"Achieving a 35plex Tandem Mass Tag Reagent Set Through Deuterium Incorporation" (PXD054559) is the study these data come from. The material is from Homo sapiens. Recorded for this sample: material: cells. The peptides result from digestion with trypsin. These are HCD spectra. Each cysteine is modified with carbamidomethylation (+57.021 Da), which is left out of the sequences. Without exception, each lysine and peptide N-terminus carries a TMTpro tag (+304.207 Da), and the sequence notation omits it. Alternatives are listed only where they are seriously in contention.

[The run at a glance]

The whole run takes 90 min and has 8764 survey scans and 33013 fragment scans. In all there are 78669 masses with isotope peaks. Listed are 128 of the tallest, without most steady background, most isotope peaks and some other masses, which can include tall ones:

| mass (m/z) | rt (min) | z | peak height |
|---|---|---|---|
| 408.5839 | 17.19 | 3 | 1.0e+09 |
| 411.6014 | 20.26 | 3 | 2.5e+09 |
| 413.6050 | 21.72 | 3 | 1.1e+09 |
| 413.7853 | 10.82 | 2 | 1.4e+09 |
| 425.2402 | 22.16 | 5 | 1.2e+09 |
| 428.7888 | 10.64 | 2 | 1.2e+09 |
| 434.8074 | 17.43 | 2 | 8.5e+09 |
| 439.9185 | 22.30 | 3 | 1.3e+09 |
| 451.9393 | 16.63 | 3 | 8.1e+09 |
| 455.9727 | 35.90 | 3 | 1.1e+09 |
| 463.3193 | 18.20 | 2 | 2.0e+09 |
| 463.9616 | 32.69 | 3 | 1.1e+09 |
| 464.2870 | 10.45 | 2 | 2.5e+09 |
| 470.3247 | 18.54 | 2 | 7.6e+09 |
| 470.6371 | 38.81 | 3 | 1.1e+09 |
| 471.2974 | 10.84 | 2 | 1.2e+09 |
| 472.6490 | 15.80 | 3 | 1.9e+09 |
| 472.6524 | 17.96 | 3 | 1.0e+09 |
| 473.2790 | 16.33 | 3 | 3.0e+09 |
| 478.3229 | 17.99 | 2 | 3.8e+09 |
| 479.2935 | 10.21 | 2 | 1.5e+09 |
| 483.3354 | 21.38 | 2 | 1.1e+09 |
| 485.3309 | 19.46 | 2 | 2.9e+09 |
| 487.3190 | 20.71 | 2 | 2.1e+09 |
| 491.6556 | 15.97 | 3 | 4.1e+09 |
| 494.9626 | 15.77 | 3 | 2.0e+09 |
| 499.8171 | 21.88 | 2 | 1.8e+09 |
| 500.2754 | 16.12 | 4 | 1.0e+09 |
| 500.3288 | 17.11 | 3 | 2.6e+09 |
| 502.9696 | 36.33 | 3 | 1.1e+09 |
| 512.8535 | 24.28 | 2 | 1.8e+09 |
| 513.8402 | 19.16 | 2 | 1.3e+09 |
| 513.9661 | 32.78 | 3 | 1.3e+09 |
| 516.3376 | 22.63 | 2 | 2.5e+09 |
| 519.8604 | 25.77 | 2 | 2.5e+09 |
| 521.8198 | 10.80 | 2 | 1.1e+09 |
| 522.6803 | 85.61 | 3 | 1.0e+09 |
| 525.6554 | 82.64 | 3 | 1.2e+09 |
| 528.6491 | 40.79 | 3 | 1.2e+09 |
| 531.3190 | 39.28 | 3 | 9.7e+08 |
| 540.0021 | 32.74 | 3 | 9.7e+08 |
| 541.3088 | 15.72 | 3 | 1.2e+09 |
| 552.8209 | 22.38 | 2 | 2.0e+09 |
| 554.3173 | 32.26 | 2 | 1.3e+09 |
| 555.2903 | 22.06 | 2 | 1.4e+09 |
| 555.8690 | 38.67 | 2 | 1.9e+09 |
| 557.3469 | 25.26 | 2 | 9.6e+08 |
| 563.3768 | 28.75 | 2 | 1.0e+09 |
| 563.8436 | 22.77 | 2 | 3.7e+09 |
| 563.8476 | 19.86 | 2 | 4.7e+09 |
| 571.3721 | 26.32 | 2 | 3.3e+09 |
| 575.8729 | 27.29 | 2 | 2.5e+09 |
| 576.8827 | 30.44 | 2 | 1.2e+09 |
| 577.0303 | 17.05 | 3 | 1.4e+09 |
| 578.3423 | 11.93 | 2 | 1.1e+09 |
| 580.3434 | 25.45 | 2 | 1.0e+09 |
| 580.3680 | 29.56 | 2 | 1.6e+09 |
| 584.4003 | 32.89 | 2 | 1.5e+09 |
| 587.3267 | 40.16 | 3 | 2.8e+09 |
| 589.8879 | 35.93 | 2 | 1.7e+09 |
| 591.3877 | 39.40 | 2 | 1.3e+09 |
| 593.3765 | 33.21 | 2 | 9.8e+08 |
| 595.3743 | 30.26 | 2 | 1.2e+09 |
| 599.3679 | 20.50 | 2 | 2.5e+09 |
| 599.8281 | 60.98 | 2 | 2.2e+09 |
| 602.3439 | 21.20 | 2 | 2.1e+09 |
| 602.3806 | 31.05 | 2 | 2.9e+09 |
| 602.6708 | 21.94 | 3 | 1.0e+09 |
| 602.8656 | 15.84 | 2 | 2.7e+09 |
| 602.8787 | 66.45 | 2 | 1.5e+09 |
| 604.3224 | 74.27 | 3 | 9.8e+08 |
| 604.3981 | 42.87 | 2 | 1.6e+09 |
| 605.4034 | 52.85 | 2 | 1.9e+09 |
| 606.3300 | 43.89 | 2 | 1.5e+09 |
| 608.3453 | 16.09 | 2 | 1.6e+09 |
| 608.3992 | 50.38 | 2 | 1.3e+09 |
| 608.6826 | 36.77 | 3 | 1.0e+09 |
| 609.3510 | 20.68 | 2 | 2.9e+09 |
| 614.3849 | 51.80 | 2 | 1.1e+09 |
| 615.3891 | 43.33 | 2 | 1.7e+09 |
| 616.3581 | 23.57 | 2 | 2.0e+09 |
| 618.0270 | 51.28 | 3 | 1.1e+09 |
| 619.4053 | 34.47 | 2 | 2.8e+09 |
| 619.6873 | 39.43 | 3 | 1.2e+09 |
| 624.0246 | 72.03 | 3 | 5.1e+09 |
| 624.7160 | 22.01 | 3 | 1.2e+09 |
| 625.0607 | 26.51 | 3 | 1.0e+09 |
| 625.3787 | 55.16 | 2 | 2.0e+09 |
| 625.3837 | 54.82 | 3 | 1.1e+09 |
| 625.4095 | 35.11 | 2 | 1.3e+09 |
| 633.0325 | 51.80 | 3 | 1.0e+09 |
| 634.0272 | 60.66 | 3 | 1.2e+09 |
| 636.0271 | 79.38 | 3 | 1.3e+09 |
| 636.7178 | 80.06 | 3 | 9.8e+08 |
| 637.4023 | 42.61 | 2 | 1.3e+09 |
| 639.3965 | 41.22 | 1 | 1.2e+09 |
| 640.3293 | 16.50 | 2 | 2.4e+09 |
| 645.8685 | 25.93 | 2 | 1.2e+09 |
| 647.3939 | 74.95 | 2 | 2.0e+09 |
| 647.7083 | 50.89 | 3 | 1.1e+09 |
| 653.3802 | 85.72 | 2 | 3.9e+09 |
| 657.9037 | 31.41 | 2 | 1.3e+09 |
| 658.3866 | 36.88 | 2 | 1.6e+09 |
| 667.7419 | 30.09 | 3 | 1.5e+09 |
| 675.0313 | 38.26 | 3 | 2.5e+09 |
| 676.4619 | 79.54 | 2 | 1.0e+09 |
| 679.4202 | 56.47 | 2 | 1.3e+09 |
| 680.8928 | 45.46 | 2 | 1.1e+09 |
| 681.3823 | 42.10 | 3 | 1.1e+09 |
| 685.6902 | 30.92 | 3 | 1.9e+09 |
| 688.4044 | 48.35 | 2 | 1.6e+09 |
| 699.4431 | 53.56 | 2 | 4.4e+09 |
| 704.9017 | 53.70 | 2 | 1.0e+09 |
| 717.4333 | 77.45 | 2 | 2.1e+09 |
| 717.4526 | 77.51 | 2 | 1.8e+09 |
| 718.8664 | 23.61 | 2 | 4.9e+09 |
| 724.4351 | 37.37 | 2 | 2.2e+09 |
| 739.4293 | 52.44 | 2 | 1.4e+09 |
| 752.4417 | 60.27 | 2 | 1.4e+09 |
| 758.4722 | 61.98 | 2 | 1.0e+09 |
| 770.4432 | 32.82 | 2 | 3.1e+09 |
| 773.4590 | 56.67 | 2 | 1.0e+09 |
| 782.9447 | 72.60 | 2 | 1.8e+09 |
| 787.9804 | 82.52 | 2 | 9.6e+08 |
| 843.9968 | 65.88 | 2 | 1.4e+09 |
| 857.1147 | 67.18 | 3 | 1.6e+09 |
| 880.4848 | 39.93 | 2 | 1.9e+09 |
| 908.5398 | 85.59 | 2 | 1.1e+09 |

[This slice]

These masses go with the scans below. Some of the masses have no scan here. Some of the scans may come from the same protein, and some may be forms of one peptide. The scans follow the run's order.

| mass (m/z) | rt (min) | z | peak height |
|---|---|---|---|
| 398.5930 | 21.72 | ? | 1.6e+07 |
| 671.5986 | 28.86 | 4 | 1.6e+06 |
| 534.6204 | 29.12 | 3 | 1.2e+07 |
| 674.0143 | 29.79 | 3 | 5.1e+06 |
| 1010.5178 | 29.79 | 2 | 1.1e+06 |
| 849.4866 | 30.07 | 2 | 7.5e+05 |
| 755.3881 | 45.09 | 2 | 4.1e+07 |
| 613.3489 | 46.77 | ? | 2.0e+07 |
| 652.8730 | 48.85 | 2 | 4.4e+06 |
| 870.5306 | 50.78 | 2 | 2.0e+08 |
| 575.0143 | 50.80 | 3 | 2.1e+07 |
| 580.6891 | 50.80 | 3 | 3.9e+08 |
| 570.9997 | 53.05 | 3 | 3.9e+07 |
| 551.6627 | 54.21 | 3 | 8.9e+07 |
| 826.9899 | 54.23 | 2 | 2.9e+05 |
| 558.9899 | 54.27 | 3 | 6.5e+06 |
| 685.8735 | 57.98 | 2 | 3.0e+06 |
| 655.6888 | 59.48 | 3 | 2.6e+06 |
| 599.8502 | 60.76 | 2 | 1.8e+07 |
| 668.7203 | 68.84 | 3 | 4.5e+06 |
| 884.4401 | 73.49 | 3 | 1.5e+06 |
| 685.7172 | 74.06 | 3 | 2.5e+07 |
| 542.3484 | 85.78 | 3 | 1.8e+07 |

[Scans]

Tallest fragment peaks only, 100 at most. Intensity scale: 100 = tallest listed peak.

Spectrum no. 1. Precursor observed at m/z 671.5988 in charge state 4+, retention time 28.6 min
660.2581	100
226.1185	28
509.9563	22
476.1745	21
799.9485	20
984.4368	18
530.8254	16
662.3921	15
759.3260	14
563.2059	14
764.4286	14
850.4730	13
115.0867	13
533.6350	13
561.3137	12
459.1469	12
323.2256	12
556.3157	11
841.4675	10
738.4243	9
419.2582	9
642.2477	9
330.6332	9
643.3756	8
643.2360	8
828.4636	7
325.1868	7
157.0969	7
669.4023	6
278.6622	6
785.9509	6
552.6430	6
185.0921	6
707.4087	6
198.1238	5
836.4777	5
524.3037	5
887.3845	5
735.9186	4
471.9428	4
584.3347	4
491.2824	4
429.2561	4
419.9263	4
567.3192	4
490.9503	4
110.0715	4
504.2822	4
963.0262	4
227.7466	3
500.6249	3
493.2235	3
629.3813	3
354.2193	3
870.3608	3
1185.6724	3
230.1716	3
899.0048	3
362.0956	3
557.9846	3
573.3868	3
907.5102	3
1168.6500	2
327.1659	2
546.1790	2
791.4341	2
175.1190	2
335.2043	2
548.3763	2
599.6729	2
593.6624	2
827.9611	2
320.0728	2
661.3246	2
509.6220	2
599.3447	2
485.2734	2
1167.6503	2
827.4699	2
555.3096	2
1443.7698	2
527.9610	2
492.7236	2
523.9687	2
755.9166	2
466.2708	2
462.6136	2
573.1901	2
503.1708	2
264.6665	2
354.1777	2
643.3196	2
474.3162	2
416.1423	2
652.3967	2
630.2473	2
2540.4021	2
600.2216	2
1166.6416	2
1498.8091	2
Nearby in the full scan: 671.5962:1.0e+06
Peptide matches: unknown

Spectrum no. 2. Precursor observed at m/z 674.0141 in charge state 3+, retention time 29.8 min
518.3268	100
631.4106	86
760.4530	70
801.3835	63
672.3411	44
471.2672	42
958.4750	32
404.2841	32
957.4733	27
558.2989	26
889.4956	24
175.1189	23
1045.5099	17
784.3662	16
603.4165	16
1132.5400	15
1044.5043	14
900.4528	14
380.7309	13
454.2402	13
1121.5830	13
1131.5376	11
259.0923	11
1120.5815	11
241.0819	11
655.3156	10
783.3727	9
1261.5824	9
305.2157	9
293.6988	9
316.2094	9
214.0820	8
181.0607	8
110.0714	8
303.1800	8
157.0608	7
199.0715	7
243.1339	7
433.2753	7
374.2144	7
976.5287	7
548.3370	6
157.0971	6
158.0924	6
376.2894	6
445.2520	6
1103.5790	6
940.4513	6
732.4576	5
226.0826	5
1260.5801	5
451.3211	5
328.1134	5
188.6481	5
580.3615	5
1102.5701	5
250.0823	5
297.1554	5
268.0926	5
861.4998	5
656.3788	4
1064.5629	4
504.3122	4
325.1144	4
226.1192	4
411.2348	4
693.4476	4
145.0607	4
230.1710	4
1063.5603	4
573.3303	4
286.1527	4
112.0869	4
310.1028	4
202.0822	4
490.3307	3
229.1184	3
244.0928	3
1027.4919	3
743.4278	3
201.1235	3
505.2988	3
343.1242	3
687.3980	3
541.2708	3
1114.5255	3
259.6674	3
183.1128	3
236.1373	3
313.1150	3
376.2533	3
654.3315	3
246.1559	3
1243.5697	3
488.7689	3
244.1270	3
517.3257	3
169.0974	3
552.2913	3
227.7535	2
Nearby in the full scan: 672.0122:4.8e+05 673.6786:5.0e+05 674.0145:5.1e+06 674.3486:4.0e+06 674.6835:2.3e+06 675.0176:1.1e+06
Peptide matches:
- VNLEESSGVENSPAGAR (0.99)
From: Sec1 family domain-containing protein 1 (SCFD1, Q8WVM8)
Peak annotations: {"imm R-NH3": 112.0869, "int SG": 145.0607, "int GV": 157.0971, "y1-NH3": 158.0924, "int PA": 169.0974, "y1": 175.1189, "int VE-CO": 201.1235, "int NS": 202.0822, "int EN-H2O": 226.0826, "int PAG": 226.1192, "int VE": 229.1184, "y5(2+)": 236.1373, "int EE-H2O": 241.0819, "int LE": 243.1339, "int EN": 244.0928, "int SGV": 244.1270, "y2": 246.1559, "int EE": 259.0923, "y3-NH3": 286.1527, "int PAGA": 297.1554, "y3": 303.1800, "tag ion": 305.2157, "y4": 374.2144, "a1": 376.2894, "b1": 404.2841, "y5-NH3": 454.2402, "y5": 471.2672, "a2": 490.3307, "b2": 518.3268, "y6-NH3": 541.2708, "y6": 558.2989, "a3": 603.4165, "b3": 631.4106, "y7-H2O": 654.3315, "y7-NH3": 655.3156, "y7": 672.3411, "a4": 732.4576, "b4-NH3": 743.4278, "b4": 760.4530, "y8-H2O": 783.3727, "y8": 801.3835, "a5": 861.4998, "b5": 889.4956, "y9": 900.4528, "y10-NH3": 940.4513, "y10": 957.4733, "y10 M+1": 958.4750, "b6": 976.5287, "y11": 1044.5043, "y11 M+1": 1045.5099, "b7": 1063.5603, "b7 M+1": 1064.5629, "b8-H2O": 1102.5701, "b8-H2O M+1": 1103.5790, "b8": 1120.5815, "b8 M+1": 1121.5830, "y12": 1131.5376, "y12 M+1": 1132.5400, "y13": 1260.5801}

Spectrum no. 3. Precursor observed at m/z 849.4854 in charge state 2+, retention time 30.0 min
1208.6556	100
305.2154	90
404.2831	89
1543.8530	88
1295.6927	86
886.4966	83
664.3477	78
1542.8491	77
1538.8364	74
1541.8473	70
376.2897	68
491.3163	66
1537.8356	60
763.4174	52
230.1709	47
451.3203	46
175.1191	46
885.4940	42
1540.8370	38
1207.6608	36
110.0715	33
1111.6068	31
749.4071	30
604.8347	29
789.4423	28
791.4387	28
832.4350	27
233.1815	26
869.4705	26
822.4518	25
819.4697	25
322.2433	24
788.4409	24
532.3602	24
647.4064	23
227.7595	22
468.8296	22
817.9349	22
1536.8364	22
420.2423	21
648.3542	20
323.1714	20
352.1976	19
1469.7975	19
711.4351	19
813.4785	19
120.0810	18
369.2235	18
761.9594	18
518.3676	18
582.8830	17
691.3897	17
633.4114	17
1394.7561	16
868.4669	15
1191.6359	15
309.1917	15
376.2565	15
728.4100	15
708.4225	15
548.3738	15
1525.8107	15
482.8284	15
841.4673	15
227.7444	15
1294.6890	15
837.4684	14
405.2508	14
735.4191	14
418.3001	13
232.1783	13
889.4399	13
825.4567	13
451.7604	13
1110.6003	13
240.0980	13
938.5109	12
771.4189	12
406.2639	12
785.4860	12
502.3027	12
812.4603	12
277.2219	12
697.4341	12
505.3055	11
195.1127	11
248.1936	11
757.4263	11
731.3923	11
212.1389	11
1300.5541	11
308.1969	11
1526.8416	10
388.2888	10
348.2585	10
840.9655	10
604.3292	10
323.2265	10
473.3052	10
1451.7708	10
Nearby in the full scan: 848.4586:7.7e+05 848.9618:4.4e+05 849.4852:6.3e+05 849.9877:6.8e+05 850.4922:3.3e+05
Peptide matches:
- VSPPQPPPPQPPR (0.99)
From: Isoform 5 of Splicing factor 1 (SF1, Q15637-5)
Peak annotations: {"y1": 175.1191, "tag ion": 305.2154, "y3-NH3": 352.1976, "y3": 369.2235, "a1": 376.2897, "b1": 404.2831, "b2-H2O": 473.3052, "b2": 491.3163, "y11(2+)": 604.3292, "y6": 691.3897, "y7-NH3": 771.4189, "a5": 785.4860, "y7": 788.4409, "b5": 813.4785, "precursor-NH3(2+)": 840.9655, "precursor-NH3(2+) M+1": 841.4673, "y8-NH3": 868.4669, "y8": 885.4940, "y10": 1110.6003, "y11": 1207.6608, "y12": 1294.6890}

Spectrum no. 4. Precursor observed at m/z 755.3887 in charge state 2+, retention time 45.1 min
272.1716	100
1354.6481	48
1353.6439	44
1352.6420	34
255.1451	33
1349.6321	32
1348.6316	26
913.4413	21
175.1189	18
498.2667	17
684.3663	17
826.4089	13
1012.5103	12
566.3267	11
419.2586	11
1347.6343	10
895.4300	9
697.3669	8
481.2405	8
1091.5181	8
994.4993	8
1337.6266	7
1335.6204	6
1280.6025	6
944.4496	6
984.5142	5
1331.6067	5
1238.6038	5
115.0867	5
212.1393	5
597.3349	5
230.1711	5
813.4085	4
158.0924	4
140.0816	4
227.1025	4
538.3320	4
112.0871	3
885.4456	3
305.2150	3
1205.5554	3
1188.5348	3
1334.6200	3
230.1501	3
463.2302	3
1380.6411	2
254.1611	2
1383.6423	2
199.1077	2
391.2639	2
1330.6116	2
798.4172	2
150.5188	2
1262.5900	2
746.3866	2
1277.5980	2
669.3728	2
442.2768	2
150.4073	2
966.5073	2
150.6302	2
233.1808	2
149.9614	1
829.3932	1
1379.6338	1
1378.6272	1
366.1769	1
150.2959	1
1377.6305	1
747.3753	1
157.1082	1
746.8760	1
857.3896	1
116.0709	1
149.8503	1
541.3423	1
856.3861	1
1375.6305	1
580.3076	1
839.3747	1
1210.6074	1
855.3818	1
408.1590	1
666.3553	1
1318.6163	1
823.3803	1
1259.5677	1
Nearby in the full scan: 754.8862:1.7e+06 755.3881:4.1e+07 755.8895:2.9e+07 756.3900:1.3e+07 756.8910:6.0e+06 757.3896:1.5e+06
Peptide matches:
- NFMESVPEPR (0.99)
From: Protein 4.1 (EPB41, P11171)
Peak annotations: {"imm R-NH3": 112.0871, "y1-H2O": 157.1082, "y1-NH3": 158.0924, "y1": 175.1189, "int PE-CO": 199.1077, "int PE": 227.1025, "y2-H2O": 254.1611, "y2-NH3": 255.1451, "y2": 272.1716, "tag ion": 305.2150, "a1": 391.2639, "int FME": 408.1590, "b1": 419.2586, "y4-NH3": 481.2405, "y4": 498.2667, "a2": 538.3320, "b2": 566.3267, "y5-NH3": 580.3076, "y5": 597.3349, "y6-H2O": 666.3553, "a3": 669.3728, "y6": 684.3663, "b3": 697.3669, "precursor-H2O(2+)": 746.3866, "precursor-NH3(2+)": 746.8760, "precursor-NH3(2+) M+1": 747.3753, "a4": 798.4172, "y7": 813.4085, "b4": 826.4089, "a5": 885.4456, "b5-H2O": 895.4300, "b5": 913.4413, "y8": 944.4496, "a6": 984.5142, "b6-H2O": 994.4993, "b6": 1012.5103, "y9": 1091.5181, "a8": 1210.6074, "b8": 1238.6038}

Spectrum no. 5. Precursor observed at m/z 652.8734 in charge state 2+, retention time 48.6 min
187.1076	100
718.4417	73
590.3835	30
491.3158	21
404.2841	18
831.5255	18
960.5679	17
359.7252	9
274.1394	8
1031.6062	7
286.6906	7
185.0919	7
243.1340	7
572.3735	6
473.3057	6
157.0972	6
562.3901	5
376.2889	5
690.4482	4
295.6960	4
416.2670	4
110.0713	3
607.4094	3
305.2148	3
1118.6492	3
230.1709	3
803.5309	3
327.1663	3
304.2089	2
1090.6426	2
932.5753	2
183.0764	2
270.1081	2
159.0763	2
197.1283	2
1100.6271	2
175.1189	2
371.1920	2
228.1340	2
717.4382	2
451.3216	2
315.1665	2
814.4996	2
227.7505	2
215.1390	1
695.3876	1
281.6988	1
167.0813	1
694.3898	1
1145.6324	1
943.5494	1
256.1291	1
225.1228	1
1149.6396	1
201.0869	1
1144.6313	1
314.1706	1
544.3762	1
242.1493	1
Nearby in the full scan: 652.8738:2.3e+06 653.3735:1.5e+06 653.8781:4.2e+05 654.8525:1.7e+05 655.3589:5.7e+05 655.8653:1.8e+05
Peptide matches:
- VSVQLEASPA (0.99)
From: Alpha-2-macroglobulin (A2M, Q7SIH1, Bos taurus), a common contaminant
Peak annotations: {"int SP-CO": 157.0972, "int AS": 159.0763, "int SP-H2O": 167.0813, "int EA-H2O": 183.0764, "int SP": 185.0919, "y2": 187.1076, "int EA": 201.0869, "int LE-CO": 215.1390, "int LE-H2O": 225.1228, "int VQ": 228.1340, "int QL": 242.1493, "int LE": 243.1340, "y3-H2O": 256.1291, "y3": 274.1394, "tag ion": 305.2148, "int LEA": 314.1706, "int SVQ": 315.1665, "y4-H2O": 327.1663, "int QLE": 371.1920, "a1": 376.2889, "b1": 404.2841, "b2-H2O": 473.3057, "b2": 491.3158, "a3": 562.3901, "b3-H2O": 572.3735, "b3": 590.3835, "a4": 690.4482, "b4": 718.4417, "a5": 803.5309, "b5-NH3": 814.4996, "b5": 831.5255, "a6": 932.5753, "b6-NH3": 943.5494, "b6": 960.5679, "b7": 1031.6062, "b8-H2O": 1100.6271}

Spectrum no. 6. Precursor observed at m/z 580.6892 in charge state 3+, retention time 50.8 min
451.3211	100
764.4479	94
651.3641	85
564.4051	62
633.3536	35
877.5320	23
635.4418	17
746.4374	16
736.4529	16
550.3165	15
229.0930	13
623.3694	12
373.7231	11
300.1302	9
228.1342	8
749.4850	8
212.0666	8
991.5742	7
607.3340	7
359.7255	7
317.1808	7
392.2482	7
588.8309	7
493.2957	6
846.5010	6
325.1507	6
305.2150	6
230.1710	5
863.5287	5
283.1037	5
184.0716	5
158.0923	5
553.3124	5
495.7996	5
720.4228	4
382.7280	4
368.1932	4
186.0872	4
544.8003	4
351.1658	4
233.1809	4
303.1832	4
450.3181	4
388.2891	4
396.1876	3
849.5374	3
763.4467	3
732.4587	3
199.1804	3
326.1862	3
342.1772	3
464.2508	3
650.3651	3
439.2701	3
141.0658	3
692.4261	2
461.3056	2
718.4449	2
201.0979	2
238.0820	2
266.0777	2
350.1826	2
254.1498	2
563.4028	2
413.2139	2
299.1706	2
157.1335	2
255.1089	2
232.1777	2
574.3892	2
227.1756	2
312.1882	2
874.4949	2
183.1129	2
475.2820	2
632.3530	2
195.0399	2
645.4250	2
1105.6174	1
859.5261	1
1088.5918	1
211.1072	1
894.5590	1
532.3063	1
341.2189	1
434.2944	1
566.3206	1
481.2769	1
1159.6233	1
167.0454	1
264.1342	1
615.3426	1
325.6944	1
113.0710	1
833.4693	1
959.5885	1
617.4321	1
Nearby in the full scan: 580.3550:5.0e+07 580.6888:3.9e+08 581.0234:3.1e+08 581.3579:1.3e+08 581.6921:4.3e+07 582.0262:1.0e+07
Peptide matches:
- STGTLLNNAIK (0.99)
From: Alpha-2-macroglobulin (A2M, Q7SIH1, Bos taurus), a common contaminant
Peak annotations: {"int NA-CO": 158.0923, "int NA": 186.0872, "int LL-CO": 199.1804, "int NN-CO": 201.0979, "int LL": 227.1756, "int LN": 228.1342, "int NN": 229.0930, "int NAI": 299.1706, "int NNA": 300.1302, "tag ion": 305.2150, "int LLN": 341.2189, "int LNN": 342.1772, "b1": 392.2482, "int LNNA": 413.2139, "y1-NH3": 434.2944, "y1": 451.3211, "b2-H2O": 475.2820, "b2": 493.2957, "b3-H2O": 532.3063, "b3": 550.3165, "y2": 564.4051, "y3-H2O": 617.4321, "a4": 623.3694, "b4-H2O": 633.3536, "y3": 635.4418, "b4": 651.3641, "y4-NH3": 732.4587, "a5": 736.4529, "b5-H2O": 746.4374, "y4": 749.4850, "b5": 764.4479, "y5-NH3": 846.5010, "a6": 849.5374, "b6-H2O": 859.5261, "y5": 863.5287, "b6": 877.5320, "y6-NH3": 959.5885, "b7": 991.5742, "b8-NH3": 1088.5918, "b8": 1105.6174, "b9-NH3": 1159.6233}

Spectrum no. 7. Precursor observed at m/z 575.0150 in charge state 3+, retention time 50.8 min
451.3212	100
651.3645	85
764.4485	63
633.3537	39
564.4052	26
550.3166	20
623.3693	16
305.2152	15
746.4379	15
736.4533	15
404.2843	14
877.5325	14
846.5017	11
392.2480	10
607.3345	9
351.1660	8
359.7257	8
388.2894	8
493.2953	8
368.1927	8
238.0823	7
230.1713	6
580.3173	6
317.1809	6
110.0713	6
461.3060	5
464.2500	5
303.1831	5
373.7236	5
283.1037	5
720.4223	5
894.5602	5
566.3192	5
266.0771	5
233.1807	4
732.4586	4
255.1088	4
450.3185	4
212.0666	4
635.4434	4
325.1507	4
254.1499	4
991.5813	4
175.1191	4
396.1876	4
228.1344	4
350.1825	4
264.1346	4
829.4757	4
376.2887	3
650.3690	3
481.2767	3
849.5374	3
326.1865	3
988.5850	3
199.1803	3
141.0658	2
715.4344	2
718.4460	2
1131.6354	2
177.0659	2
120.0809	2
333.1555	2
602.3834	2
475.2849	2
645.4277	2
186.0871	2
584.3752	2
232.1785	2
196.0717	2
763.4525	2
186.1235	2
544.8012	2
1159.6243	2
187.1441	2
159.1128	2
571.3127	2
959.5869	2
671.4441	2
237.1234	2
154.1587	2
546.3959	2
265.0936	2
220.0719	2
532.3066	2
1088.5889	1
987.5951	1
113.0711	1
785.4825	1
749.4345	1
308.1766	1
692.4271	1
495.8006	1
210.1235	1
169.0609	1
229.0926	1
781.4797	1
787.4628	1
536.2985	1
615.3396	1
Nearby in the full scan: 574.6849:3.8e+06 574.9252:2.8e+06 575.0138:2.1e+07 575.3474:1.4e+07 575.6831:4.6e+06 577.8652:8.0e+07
Compared with scan 6, this peptide measures about 17.02 Da lighter. Recurring here: that scan's b3, b4, b5, b6, b7, y1, y2 and y3. Shifted by that mass: scan 6's b8 to 1088.5889, y4 to 732.4586, y5 to 846.5017.
Peptide matches:
- STGTLLNN[-17.0265]AIK (0.90)
From: Alpha-2-macroglobulin (A2M, Q7SIH1, Bos taurus), a common contaminant
Peak annotations: {"int N[-17.0265]A-CO": 141.0658, "int N[-17.0265]A": 169.0609, "int NN[-17.0265]": 212.0666, "int LN": 228.1344, "int NN[-17.0265]A": 283.1037, "tag ion": 305.2152, "int LNN[-17.0265]": 325.1507, "b1": 392.2480, "int LNN[-17.0265]A": 396.1876, "y1": 451.3212, "b2-H2O": 475.2849, "b2": 493.2953, "b3-H2O": 532.3066, "y2-H2O": 546.3959, "b3": 550.3166, "y2": 564.4052, "a4": 623.3693, "b4-H2O": 633.3537, "y3": 635.4434, "b4": 651.3645, "y4-NH3": 715.4344, "y4": 732.4586, "a5": 736.4533, "b5-H2O": 746.4379, "b5": 764.4485, "y5-NH3": 829.4757, "y5": 846.5017, "a6": 849.5374, "b6": 877.5325, "y6": 959.5869, "b7": 991.5813, "b8": 1088.5889, "a9": 1131.6354, "b9": 1159.6243}

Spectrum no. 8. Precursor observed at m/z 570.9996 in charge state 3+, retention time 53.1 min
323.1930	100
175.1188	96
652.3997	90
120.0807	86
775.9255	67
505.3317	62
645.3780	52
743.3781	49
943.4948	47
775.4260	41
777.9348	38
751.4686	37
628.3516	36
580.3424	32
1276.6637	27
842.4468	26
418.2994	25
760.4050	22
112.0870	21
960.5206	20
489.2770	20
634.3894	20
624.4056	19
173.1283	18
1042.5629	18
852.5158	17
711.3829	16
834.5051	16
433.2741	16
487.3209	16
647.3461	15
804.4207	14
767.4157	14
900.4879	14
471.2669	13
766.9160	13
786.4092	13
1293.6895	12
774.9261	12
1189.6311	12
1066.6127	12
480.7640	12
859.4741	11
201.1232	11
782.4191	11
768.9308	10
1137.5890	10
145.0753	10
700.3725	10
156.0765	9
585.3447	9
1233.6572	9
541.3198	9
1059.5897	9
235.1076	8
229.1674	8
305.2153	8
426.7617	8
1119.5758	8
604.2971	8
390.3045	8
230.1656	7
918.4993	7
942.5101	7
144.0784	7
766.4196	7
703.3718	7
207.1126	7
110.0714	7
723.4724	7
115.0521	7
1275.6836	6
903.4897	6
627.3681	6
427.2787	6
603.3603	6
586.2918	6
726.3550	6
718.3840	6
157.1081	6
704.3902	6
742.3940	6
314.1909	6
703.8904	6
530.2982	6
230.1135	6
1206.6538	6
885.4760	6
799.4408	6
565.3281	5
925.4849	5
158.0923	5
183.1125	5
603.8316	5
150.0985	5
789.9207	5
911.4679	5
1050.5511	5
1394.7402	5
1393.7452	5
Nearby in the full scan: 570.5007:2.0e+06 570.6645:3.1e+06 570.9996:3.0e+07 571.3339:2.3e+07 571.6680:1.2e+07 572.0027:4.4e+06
Peptide matches:
- LSFVTVDSNLRR (0.99)
From: Alpha-2-macroglobulin (A2M, Q7SIH1, Bos taurus), a common contaminant
Peak annotations: {"imm R-NH3": 112.0870, "imm F": 120.0807, "y1-H2O": 157.1081, "y1-NH3": 158.0923, "int VT-CO": 173.1283, "y1": 175.1188, "int VT-H2O": 183.1125, "int VT": 201.1232, "int SF-CO": 207.1126, "int SF": 235.1076, "tag ion": 305.2153, "y2-NH3": 314.1909, "y5(2+)": 323.1930, "a1": 390.3045, "b1": 418.2994, "y3-NH3": 427.2787, "int SNLR": 471.2669, "y8(2+)": 480.7640, "b2-H2O": 487.3209, "b2": 505.3317, "y9(2+)": 530.2982, "y4-NH3": 541.3198, "precursor-NH3(3+)": 565.3281, "y10(2+)": 603.8316, "a3": 624.4056, "y5-H2O": 627.3681, "y5-NH3": 628.3516, "b3-H2O": 634.3894, "y5": 645.3780, "y11(2+)": 647.3461, "b3": 652.3997, "a4": 723.4724, "y6-H2O": 742.3940, "y6-NH3": 743.3781, "b4": 751.4686, "y6": 760.4050, "b11(2+)": 768.9308, "b5-H2O": 834.5051, "y7-NH3": 842.4468, "b5": 852.5158, "y7": 859.4741, "y8-H2O": 942.5101, "y8-NH3": 943.4948, "y8": 960.5206, "y9-NH3": 1042.5629, "y9": 1059.5897, "b7": 1066.6127, "y10-NH3": 1189.6311, "y10": 1206.6538, "y11-H2O": 1275.6836, "y11-NH3": 1276.6637, "y11": 1293.6895}

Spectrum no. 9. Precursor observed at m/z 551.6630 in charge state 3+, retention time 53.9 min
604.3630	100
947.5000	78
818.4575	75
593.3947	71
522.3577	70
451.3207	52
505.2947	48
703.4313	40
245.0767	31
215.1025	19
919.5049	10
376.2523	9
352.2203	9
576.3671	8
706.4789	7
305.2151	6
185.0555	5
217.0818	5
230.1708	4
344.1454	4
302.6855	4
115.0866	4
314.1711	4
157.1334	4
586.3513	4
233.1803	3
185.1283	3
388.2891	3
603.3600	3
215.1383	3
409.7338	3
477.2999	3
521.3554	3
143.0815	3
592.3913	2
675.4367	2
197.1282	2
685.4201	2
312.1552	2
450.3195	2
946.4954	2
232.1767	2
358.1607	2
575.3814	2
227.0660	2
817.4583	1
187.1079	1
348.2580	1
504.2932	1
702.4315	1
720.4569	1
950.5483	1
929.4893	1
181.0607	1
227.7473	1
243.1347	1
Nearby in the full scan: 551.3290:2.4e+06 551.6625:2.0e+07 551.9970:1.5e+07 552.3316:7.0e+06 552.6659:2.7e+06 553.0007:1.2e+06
Peptide matches:
- AEVVDEIAAK (0.99)
From: Nuclear protein localization protein 4 homolog (NPLOC4, Q8TAT6)
Peak annotations: {"int AA-CO": 115.0866, "int AA": 143.0815, "int IA-CO": 157.1334, "int IA": 185.1283, "int VD-CO": 187.1079, "int VD": 215.1025, "int EI-CO": 215.1383, "int DE-CO": 217.0818, "int DE-H2O": 227.0660, "int EI": 243.1347, "int DE": 245.0767, "tag ion": 305.2151, "int VVD": 314.1711, "int VDE": 344.1454, "a1": 348.2580, "int DEI": 358.1607, "b1": 376.2523, "y1": 451.3207, "a2": 477.2999, "b2": 505.2947, "y2": 522.3577, "y3-H2O": 575.3814, "a3": 576.3671, "b3-H2O": 586.3513, "y3": 593.3947, "b3": 604.3630, "a4": 675.4367, "b4-H2O": 685.4201, "b4": 703.4313, "y4": 706.4789, "b5": 818.4575, "a6": 919.5049, "b6-H2O": 929.4893, "b6": 947.5000, "y6": 950.5483}

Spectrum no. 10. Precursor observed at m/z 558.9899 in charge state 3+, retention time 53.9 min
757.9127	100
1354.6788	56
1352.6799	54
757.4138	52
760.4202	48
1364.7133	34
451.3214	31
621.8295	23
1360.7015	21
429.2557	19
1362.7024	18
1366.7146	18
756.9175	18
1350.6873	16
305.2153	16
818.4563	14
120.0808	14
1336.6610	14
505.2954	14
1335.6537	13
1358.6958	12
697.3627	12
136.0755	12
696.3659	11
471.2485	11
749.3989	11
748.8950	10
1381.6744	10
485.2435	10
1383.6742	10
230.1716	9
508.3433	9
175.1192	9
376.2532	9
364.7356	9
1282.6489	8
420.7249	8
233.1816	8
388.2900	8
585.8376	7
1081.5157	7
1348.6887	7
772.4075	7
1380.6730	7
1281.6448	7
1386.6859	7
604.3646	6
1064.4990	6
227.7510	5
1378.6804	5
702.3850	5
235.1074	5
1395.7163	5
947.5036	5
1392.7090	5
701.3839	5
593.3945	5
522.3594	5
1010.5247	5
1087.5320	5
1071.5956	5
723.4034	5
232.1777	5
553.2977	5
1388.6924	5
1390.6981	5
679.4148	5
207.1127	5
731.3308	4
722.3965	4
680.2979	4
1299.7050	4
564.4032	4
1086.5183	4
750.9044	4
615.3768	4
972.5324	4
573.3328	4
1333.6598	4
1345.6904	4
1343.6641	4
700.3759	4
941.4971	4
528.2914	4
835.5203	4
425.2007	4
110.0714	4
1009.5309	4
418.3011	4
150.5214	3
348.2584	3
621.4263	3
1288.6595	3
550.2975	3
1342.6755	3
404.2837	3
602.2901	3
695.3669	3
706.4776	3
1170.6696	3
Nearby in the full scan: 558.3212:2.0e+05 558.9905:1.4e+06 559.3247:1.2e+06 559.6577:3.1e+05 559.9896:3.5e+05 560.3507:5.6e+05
Peptide matches:
- AEVVDEIAAK with a sodium ion in place of a proton (+21.982 Da); the site is not settled (0.40)
- another sequence or form (0.60)
From: Nuclear protein localization protein 4 homolog (NPLOC4, Q8TAT6), if the peptide is right
Peak annotations: {"tag ion": 305.2153, "a1": 348.2584, "b1": 376.2532, "y5(2+)": 429.2557, "y1": 451.3214, "b2": 505.2954, "y2": 522.3594, "y8(2+)": 585.8376, "y3": 593.3945, "b3": 604.3646, "y4": 706.4776, "b5": 818.4563, "y6": 972.5324, "y7": 1071.5956, "y8": 1170.6696, "y9": 1299.7050}

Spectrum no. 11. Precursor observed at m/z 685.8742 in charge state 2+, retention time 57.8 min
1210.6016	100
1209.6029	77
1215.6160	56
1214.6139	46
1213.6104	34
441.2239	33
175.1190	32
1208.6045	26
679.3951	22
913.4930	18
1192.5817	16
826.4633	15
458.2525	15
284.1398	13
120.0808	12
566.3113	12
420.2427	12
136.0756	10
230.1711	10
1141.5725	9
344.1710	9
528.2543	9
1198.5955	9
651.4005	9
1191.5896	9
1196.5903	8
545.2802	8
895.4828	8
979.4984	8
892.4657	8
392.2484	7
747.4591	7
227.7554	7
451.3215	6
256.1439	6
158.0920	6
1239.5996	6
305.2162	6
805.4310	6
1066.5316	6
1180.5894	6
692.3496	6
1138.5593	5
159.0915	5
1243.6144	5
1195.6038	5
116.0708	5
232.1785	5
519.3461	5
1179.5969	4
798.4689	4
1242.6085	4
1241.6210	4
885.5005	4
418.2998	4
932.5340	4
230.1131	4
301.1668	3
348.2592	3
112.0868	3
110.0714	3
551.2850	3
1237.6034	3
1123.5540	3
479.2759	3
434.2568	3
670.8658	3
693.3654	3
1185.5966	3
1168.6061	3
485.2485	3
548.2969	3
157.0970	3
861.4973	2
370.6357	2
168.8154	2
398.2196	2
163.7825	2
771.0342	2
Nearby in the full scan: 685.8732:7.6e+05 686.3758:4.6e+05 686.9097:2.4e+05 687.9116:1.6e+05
Peptide matches:
- SSSLFSPWR (0.99)
From: Vasculin-like protein 1 (GPBP1L1, Q9HC44)
Peak annotations: {"imm R-NH3": 112.0868, "imm F": 120.0808, "y1-NH3": 158.0920, "imm W": 159.0915, "y1": 175.1190, "tag ion": 305.2162, "y2-NH3": 344.1710, "b1": 392.2484, "y3-NH3": 441.2239, "y3": 458.2525, "b2": 479.2759, "y4-NH3": 528.2543, "y4": 545.2802, "b3-H2O": 548.2969, "b3": 566.3113, "a4": 651.4005, "b4": 679.3951, "y5": 692.3496, "a5": 798.4689, "y6": 805.4310, "b5": 826.4633, "a6": 885.5005, "y7": 892.4657, "b6-H2O": 895.4828, "b6": 913.4930, "y8": 979.4984}

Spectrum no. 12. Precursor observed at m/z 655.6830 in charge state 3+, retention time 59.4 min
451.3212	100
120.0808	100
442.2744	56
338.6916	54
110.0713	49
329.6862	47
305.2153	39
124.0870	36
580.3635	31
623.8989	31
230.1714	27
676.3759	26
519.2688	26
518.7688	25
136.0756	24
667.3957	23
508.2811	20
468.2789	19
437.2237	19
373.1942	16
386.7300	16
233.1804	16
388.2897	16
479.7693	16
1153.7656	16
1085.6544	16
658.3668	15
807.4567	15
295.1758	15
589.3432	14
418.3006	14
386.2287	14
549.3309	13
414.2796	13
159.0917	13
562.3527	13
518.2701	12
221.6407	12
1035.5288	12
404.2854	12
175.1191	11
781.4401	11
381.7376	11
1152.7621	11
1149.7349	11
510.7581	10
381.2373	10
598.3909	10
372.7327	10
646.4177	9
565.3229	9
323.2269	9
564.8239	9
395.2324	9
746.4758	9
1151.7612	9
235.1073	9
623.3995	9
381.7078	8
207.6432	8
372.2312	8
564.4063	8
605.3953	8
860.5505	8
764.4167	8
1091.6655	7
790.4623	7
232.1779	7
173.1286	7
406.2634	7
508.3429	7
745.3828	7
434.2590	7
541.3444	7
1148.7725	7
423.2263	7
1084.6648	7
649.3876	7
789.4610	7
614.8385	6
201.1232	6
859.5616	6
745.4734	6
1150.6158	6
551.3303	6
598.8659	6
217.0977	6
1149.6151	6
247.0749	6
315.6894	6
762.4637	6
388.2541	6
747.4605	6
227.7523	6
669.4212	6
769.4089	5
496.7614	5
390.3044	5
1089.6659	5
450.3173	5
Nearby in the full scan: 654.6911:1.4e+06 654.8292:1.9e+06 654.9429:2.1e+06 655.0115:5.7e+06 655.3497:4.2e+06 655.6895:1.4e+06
Peptide matches:
- HFSIMDFNSEK at M+2 (0.99)
From: Dynamin-binding protein (DNMBP, Q6XZF7)
Peak annotations: {"imm H": 110.0713, "imm F": 120.0808, "int SI-CO": 173.1286, "int SI": 201.1232, "int FS-H2O": 217.0977, "b1(2+)": 221.6407, "int FS": 235.1073, "int MD": 247.0749, "b2(2+)": 295.1758, "tag ion": 305.2153, "b3-H2O(2+)": 329.6862, "b3(2+)": 338.6916, "b4-H2O(2+)": 386.2287, "b4-H2O(2+) M+1": 386.7300, "b4(2+)": 395.2324, "a1": 414.2796, "b1": 442.2744, "y1": 451.3212, "b6(2+)": 518.2701, "b6(2+) M+1": 518.7688, "b6(2+) M+2": 519.2688, "y2-H2O": 562.3527, "y2": 580.3635, "b2": 589.3432, "y3-H2O": 649.3876, "b3-H2O": 658.3668, "y3": 667.3957, "b3": 676.3759, "y4-NH3": 764.4167, "y4": 781.4401, "b4": 789.4610, "b4 M+1": 790.4623, "b6": 1035.5288}

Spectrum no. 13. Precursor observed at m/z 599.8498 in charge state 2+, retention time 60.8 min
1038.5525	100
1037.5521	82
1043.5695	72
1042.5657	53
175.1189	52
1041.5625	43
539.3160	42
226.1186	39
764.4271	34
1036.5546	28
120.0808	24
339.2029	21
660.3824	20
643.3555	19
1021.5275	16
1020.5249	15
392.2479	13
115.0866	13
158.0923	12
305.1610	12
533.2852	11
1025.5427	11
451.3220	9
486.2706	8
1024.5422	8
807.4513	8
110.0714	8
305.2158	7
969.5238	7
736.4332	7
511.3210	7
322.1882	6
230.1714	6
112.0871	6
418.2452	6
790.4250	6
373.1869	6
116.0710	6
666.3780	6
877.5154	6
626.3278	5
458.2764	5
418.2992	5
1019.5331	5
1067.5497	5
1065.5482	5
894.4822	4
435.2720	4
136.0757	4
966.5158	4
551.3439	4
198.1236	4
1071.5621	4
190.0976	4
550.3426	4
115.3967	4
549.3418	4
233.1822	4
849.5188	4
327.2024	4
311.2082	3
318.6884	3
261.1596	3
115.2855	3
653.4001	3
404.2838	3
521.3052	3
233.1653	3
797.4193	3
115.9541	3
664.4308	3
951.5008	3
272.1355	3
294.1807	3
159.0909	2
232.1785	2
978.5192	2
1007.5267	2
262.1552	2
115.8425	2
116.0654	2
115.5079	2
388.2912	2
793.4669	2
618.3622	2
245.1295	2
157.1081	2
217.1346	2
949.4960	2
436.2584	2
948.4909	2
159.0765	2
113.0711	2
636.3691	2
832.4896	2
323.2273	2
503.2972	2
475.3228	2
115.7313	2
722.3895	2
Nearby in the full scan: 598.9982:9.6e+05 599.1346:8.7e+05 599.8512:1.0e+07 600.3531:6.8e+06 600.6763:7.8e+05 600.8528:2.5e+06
Peptide matches:
- SFPQIFR (0.99)
From: Tryptophan--tRNA ligase, cytoplasmic (WARS1, P23381)
Peak annotations: {"imm R-NH3": 112.0871, "imm F": 120.0808, "y1-H2O": 157.1081, "y1-NH3": 158.0923, "y1": 175.1189, "y2-NH3": 305.1610, "tag ion": 305.2158, "y2": 322.1882, "int PQI": 339.2029, "int FPQ": 373.1869, "b1": 392.2479, "y3-NH3": 418.2452, "y3": 435.2720, "int FPQI": 486.2706, "a2": 511.3210, "b2-H2O": 521.3052, "b2": 539.3160, "b3-H2O": 618.3622, "b3": 636.3691, "y5-NH3": 643.3555, "y5": 660.3824, "a4": 736.4332, "b4": 764.4271, "y6-NH3": 790.4250, "y6": 807.4513, "a5": 849.5188, "b5": 877.5154}

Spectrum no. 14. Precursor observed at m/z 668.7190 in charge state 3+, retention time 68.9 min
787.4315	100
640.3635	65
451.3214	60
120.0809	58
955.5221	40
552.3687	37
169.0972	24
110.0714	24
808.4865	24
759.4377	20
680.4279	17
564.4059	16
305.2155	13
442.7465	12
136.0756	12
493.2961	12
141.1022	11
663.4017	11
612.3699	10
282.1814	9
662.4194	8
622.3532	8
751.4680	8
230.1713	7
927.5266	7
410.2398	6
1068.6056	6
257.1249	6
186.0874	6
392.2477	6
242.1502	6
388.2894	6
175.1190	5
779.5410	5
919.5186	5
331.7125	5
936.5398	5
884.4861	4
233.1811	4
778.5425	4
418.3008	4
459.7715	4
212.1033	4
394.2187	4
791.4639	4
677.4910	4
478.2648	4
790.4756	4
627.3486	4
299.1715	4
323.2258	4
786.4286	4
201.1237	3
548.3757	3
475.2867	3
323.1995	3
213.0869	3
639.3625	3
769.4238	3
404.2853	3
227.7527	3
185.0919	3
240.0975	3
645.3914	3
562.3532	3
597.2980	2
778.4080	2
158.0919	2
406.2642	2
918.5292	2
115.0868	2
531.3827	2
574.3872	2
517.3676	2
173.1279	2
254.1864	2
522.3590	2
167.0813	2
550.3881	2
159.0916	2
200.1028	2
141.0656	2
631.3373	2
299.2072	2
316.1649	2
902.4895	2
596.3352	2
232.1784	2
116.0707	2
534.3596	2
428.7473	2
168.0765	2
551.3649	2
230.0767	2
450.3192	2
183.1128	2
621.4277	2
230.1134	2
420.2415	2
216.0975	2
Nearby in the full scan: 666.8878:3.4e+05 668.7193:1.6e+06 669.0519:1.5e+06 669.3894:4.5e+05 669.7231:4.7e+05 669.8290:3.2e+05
Peptide matches:
- STFFPALQGAQTK (0.99)
From: Tryptophan--tRNA ligase, cytoplasmic (WARS1, P23381)
Peak annotations: {"imm F": 120.0809, "int PA-CO": 141.1022, "int QG-CO": 158.0919, "int PA": 169.0972, "int QG": 186.0874, "int AQ": 200.1028, "int QT-H2O": 212.1033, "int QT": 230.1134, "int LQ": 242.1502, "int QGA": 257.1249, "int PAL": 282.1814, "int LQG": 299.1715, "tag ion": 305.2155, "int FPA": 316.1649, "y3-H2O(2+)": 331.7125, "b1": 392.2477, "int PALQ": 410.2398, "y1": 451.3214, "y6-H2O(2+)": 459.7715, "b2-H2O": 475.2867, "b2": 493.2961, "y2-H2O": 534.3596, "y2": 552.3687, "a3": 612.3699, "b3-H2O": 622.3532, "b3": 640.3635, "y3-H2O": 662.4194, "y3-NH3": 663.4017, "y3": 680.4279, "y4": 751.4680, "a4": 759.4377, "b4-H2O": 769.4238, "b4": 787.4315, "y5-H2O": 790.4756, "y5-NH3": 791.4639, "y5": 808.4865, "b5": 884.4861, "y6-H2O": 918.5292, "y6-NH3": 919.5186, "a6": 927.5266, "y6": 936.5398, "b6": 955.5221, "b7": 1068.6056}

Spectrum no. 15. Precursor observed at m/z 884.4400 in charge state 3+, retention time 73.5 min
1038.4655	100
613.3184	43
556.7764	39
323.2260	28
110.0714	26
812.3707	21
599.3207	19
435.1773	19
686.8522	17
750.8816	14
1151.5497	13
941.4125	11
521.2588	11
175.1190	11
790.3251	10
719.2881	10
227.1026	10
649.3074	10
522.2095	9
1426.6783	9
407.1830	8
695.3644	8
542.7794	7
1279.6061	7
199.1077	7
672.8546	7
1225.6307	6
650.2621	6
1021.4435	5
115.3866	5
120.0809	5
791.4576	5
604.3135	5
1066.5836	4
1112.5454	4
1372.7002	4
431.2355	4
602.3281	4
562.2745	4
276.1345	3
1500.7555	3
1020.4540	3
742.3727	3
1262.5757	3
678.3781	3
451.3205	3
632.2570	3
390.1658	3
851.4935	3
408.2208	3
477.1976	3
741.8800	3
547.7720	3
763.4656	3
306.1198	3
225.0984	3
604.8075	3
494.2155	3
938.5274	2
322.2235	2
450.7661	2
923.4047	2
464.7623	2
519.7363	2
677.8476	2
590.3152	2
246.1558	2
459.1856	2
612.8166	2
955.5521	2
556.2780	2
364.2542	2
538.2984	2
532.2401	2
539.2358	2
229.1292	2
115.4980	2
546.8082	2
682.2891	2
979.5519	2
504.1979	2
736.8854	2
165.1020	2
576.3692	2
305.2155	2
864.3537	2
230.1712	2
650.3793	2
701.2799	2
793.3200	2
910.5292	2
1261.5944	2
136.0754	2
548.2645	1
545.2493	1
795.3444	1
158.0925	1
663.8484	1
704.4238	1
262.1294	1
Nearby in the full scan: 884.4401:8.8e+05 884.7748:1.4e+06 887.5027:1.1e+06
Peptide matches:
- Q[-17.0265]WHSQSALFQIPEYSMGQAR (0.55)
- QWHSQ[-17.0265]SALFQIPEYSMGQAR (0.15)
- another sequence or form (0.30)
The site of the modification is ambiguous.
From: Dynamin-binding protein (DNMBP, Q6XZF7), if the peptide is right
Peak annotations for the first candidate: {"imm H": 110.0714, "imm F": 120.0809, "imm Y": 136.0754, "y1-NH3": 158.0925, "y1": 175.1190, "int PE-CO": 199.1077, "int HS": 225.0984, "int PE": 227.1026, "y2-NH3": 229.1292, "y2": 246.1558, "int FQ": 276.1345, "tag ion": 305.2155, "int PEY": 390.1658, "y4": 431.2355, "int PEYS": 477.1976, "y9(2+)": 519.7363, "b6(2+)": 521.2588, "int WHSQ": 539.2358, "y5-NH3": 545.2493, "b7-H2O(2+)": 547.7720, "b7-NH3(2+)": 548.2645, "b7(2+)": 556.7764, "y5": 562.2745, "b2": 602.3281, "b8-H2O(2+)": 604.3135, "b8-NH3(2+)": 604.8075, "b8(2+)": 613.3184, "y6": 649.3074, "b9-H2O(2+)": 677.8476, "b9(2+)": 686.8522, "b10-H2O(2+)": 741.8800, "b10-NH3(2+)": 742.3727, "b10(2+)": 750.8816, "y7-NH3": 795.3444, "y7": 812.3707, "y8-H2O": 923.4047, "y8": 941.4125, "y9-H2O": 1020.4540, "y9-NH3": 1021.4435, "y9": 1038.4655, "b7": 1112.5454, "y10": 1151.5497, "b8": 1225.6307, "y11-H2O": 1261.5944, "y11-NH3": 1262.5757, "y11": 1279.6061, "b9": 1372.7002, "y12": 1426.6783, "b10": 1500.7555}

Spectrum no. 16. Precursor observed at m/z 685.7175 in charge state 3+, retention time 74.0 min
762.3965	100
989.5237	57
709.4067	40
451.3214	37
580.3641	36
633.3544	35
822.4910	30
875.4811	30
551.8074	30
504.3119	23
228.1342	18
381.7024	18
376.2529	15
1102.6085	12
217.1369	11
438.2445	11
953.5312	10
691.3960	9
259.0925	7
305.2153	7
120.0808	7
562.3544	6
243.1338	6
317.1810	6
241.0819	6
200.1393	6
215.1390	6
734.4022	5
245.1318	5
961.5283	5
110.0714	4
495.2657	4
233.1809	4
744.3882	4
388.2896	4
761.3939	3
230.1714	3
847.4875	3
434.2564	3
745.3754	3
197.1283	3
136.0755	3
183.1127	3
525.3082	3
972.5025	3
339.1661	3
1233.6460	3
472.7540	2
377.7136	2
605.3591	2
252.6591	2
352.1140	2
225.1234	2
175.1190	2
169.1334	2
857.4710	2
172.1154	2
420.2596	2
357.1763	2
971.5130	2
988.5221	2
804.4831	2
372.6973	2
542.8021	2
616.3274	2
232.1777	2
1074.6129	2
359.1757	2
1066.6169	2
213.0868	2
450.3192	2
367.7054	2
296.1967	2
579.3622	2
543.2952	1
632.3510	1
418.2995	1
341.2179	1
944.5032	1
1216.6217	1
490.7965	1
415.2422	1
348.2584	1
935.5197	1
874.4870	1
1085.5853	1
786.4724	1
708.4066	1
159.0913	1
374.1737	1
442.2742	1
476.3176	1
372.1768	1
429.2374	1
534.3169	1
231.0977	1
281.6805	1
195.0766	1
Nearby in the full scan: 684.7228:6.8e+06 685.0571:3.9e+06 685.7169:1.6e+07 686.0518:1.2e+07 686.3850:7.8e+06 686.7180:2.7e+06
Peptide matches:
- AQEELNLMLEEK (0.99)
From: Dynamin-binding protein (DNMBP, Q6XZF7)
Peak annotations: {"int LN-CO": 200.1393, "int EL-CO": 215.1390, "int LM-CO": 217.1369, "int EL-H2O": 225.1234, "int LN": 228.1342, "int EE-CO": 231.0977, "int EE-H2O": 241.0819, "int EL": 243.1338, "int LM": 245.1318, "int EE": 259.0925, "y2-H2O(2+)": 281.6805, "tag ion": 305.2153, "int ELN-H2O": 339.1661, "int LNL": 341.2179, "a1": 348.2584, "int ELN": 357.1763, "int NLM": 359.1757, "int EEL": 372.1768, "int MLE": 374.1737, "b1": 376.2529, "y1": 451.3214, "a2": 476.3176, "b2": 504.3119, "y2-H2O": 562.3544, "y2": 580.3641, "a3": 605.3591, "b3-NH3": 616.3274, "b3": 633.3544, "y3-H2O": 691.3960, "y3": 709.4067, "a4": 734.4022, "b4-H2O": 744.3882, "b4-NH3": 745.3754, "b4": 762.3965, "y4-H2O": 804.4831, "y4": 822.4910, "a5": 847.4875, "b5-H2O": 857.4710, "b5": 875.4811, "y5-H2O": 935.5197, "y5": 953.5312, "a6": 961.5283, "b6-H2O": 971.5130, "b6-NH3": 972.5025, "b6": 989.5237, "y6": 1066.6169, "a7": 1074.6129, "b7-NH3": 1085.5853, "b7": 1102.6085, "b8-NH3": 1216.6217, "b8": 1233.6460}

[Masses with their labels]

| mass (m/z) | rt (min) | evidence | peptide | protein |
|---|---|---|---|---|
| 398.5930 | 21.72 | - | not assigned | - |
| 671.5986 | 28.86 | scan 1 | not assigned | - |
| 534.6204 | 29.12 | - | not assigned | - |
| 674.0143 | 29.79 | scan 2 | VNLEESSGVENSPAGAR | SCFD1 |
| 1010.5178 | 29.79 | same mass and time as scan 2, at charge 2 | VNLEESSGVENSPAGAR | SCFD1 |
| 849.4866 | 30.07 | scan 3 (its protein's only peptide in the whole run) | VSPPQPPPPQPPR | SF1 (rests on one peptide) |
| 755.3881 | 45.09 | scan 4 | NFMESVPEPR | EPB41 |
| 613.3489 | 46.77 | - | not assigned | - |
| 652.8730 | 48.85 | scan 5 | VSVQLEASPA | A2M of Bos taurus, a contaminant |
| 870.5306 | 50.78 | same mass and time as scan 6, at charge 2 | STGTLLNNAIK | A2M of Bos taurus, a contaminant |
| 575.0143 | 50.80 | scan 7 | STGTLLNN[-17.0265]AIK | A2M of Bos taurus, a contaminant |
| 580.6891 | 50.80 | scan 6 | STGTLLNNAIK | A2M of Bos taurus, a contaminant |
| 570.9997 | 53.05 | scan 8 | LSFVTVDSNLRR | A2M of Bos taurus, a contaminant |
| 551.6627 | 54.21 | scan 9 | AEVVDEIAAK | NPLOC4 |
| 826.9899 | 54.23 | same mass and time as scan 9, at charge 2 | AEVVDEIAAK | NPLOC4 |
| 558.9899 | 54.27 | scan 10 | AEVVDEIAAK + a sodium ion in place of a proton (+21.982 Da) (site open) (only a guess) | NPLOC4, if the peptide is right |
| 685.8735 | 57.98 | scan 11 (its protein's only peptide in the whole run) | SSSLFSPWR | GPBP1L1 (rests on one peptide) |
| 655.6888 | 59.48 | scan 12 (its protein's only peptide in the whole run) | HFSIMDFNSEK at M+2 | DNMBP (rests on one peptide) |
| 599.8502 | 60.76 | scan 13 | SFPQIFR | WARS1 |
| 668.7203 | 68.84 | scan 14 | STFFPALQGAQTK | WARS1 |
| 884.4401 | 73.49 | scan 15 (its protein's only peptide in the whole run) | Q[-17.0265]WHSQSALFQIPEYSMGQAR (uncertain) | DNMBP, if the peptide is right (rests on one peptide) |
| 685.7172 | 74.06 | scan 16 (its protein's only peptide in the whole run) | AQEELNLMLEEK | DNMBP (rests on one peptide) |
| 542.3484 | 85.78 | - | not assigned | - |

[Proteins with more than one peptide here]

- Scans 5, 6, 7 and 8: 3 peptides of Alpha-2-macroglobulin (A2M, Q7SIH1, Bos taurus), a common contaminant. These scans cover residues 350-361, 826-835 and 1119-1129 of its 1510 residues.
- Scans 12 and 16: 2 peptides of Dynamin-binding protein (DNMBP, Q6XZF7). These scans cover residues 576-586 and 711-722 of its 1577 residues. Scan 15 may belong here too.
- Scans 13 and 14: 2 peptides of Tryptophan--tRNA ligase, cytoplasmic (WARS1, P23381). These scans cover residues 292-298 and 337-349 of its 471 residues.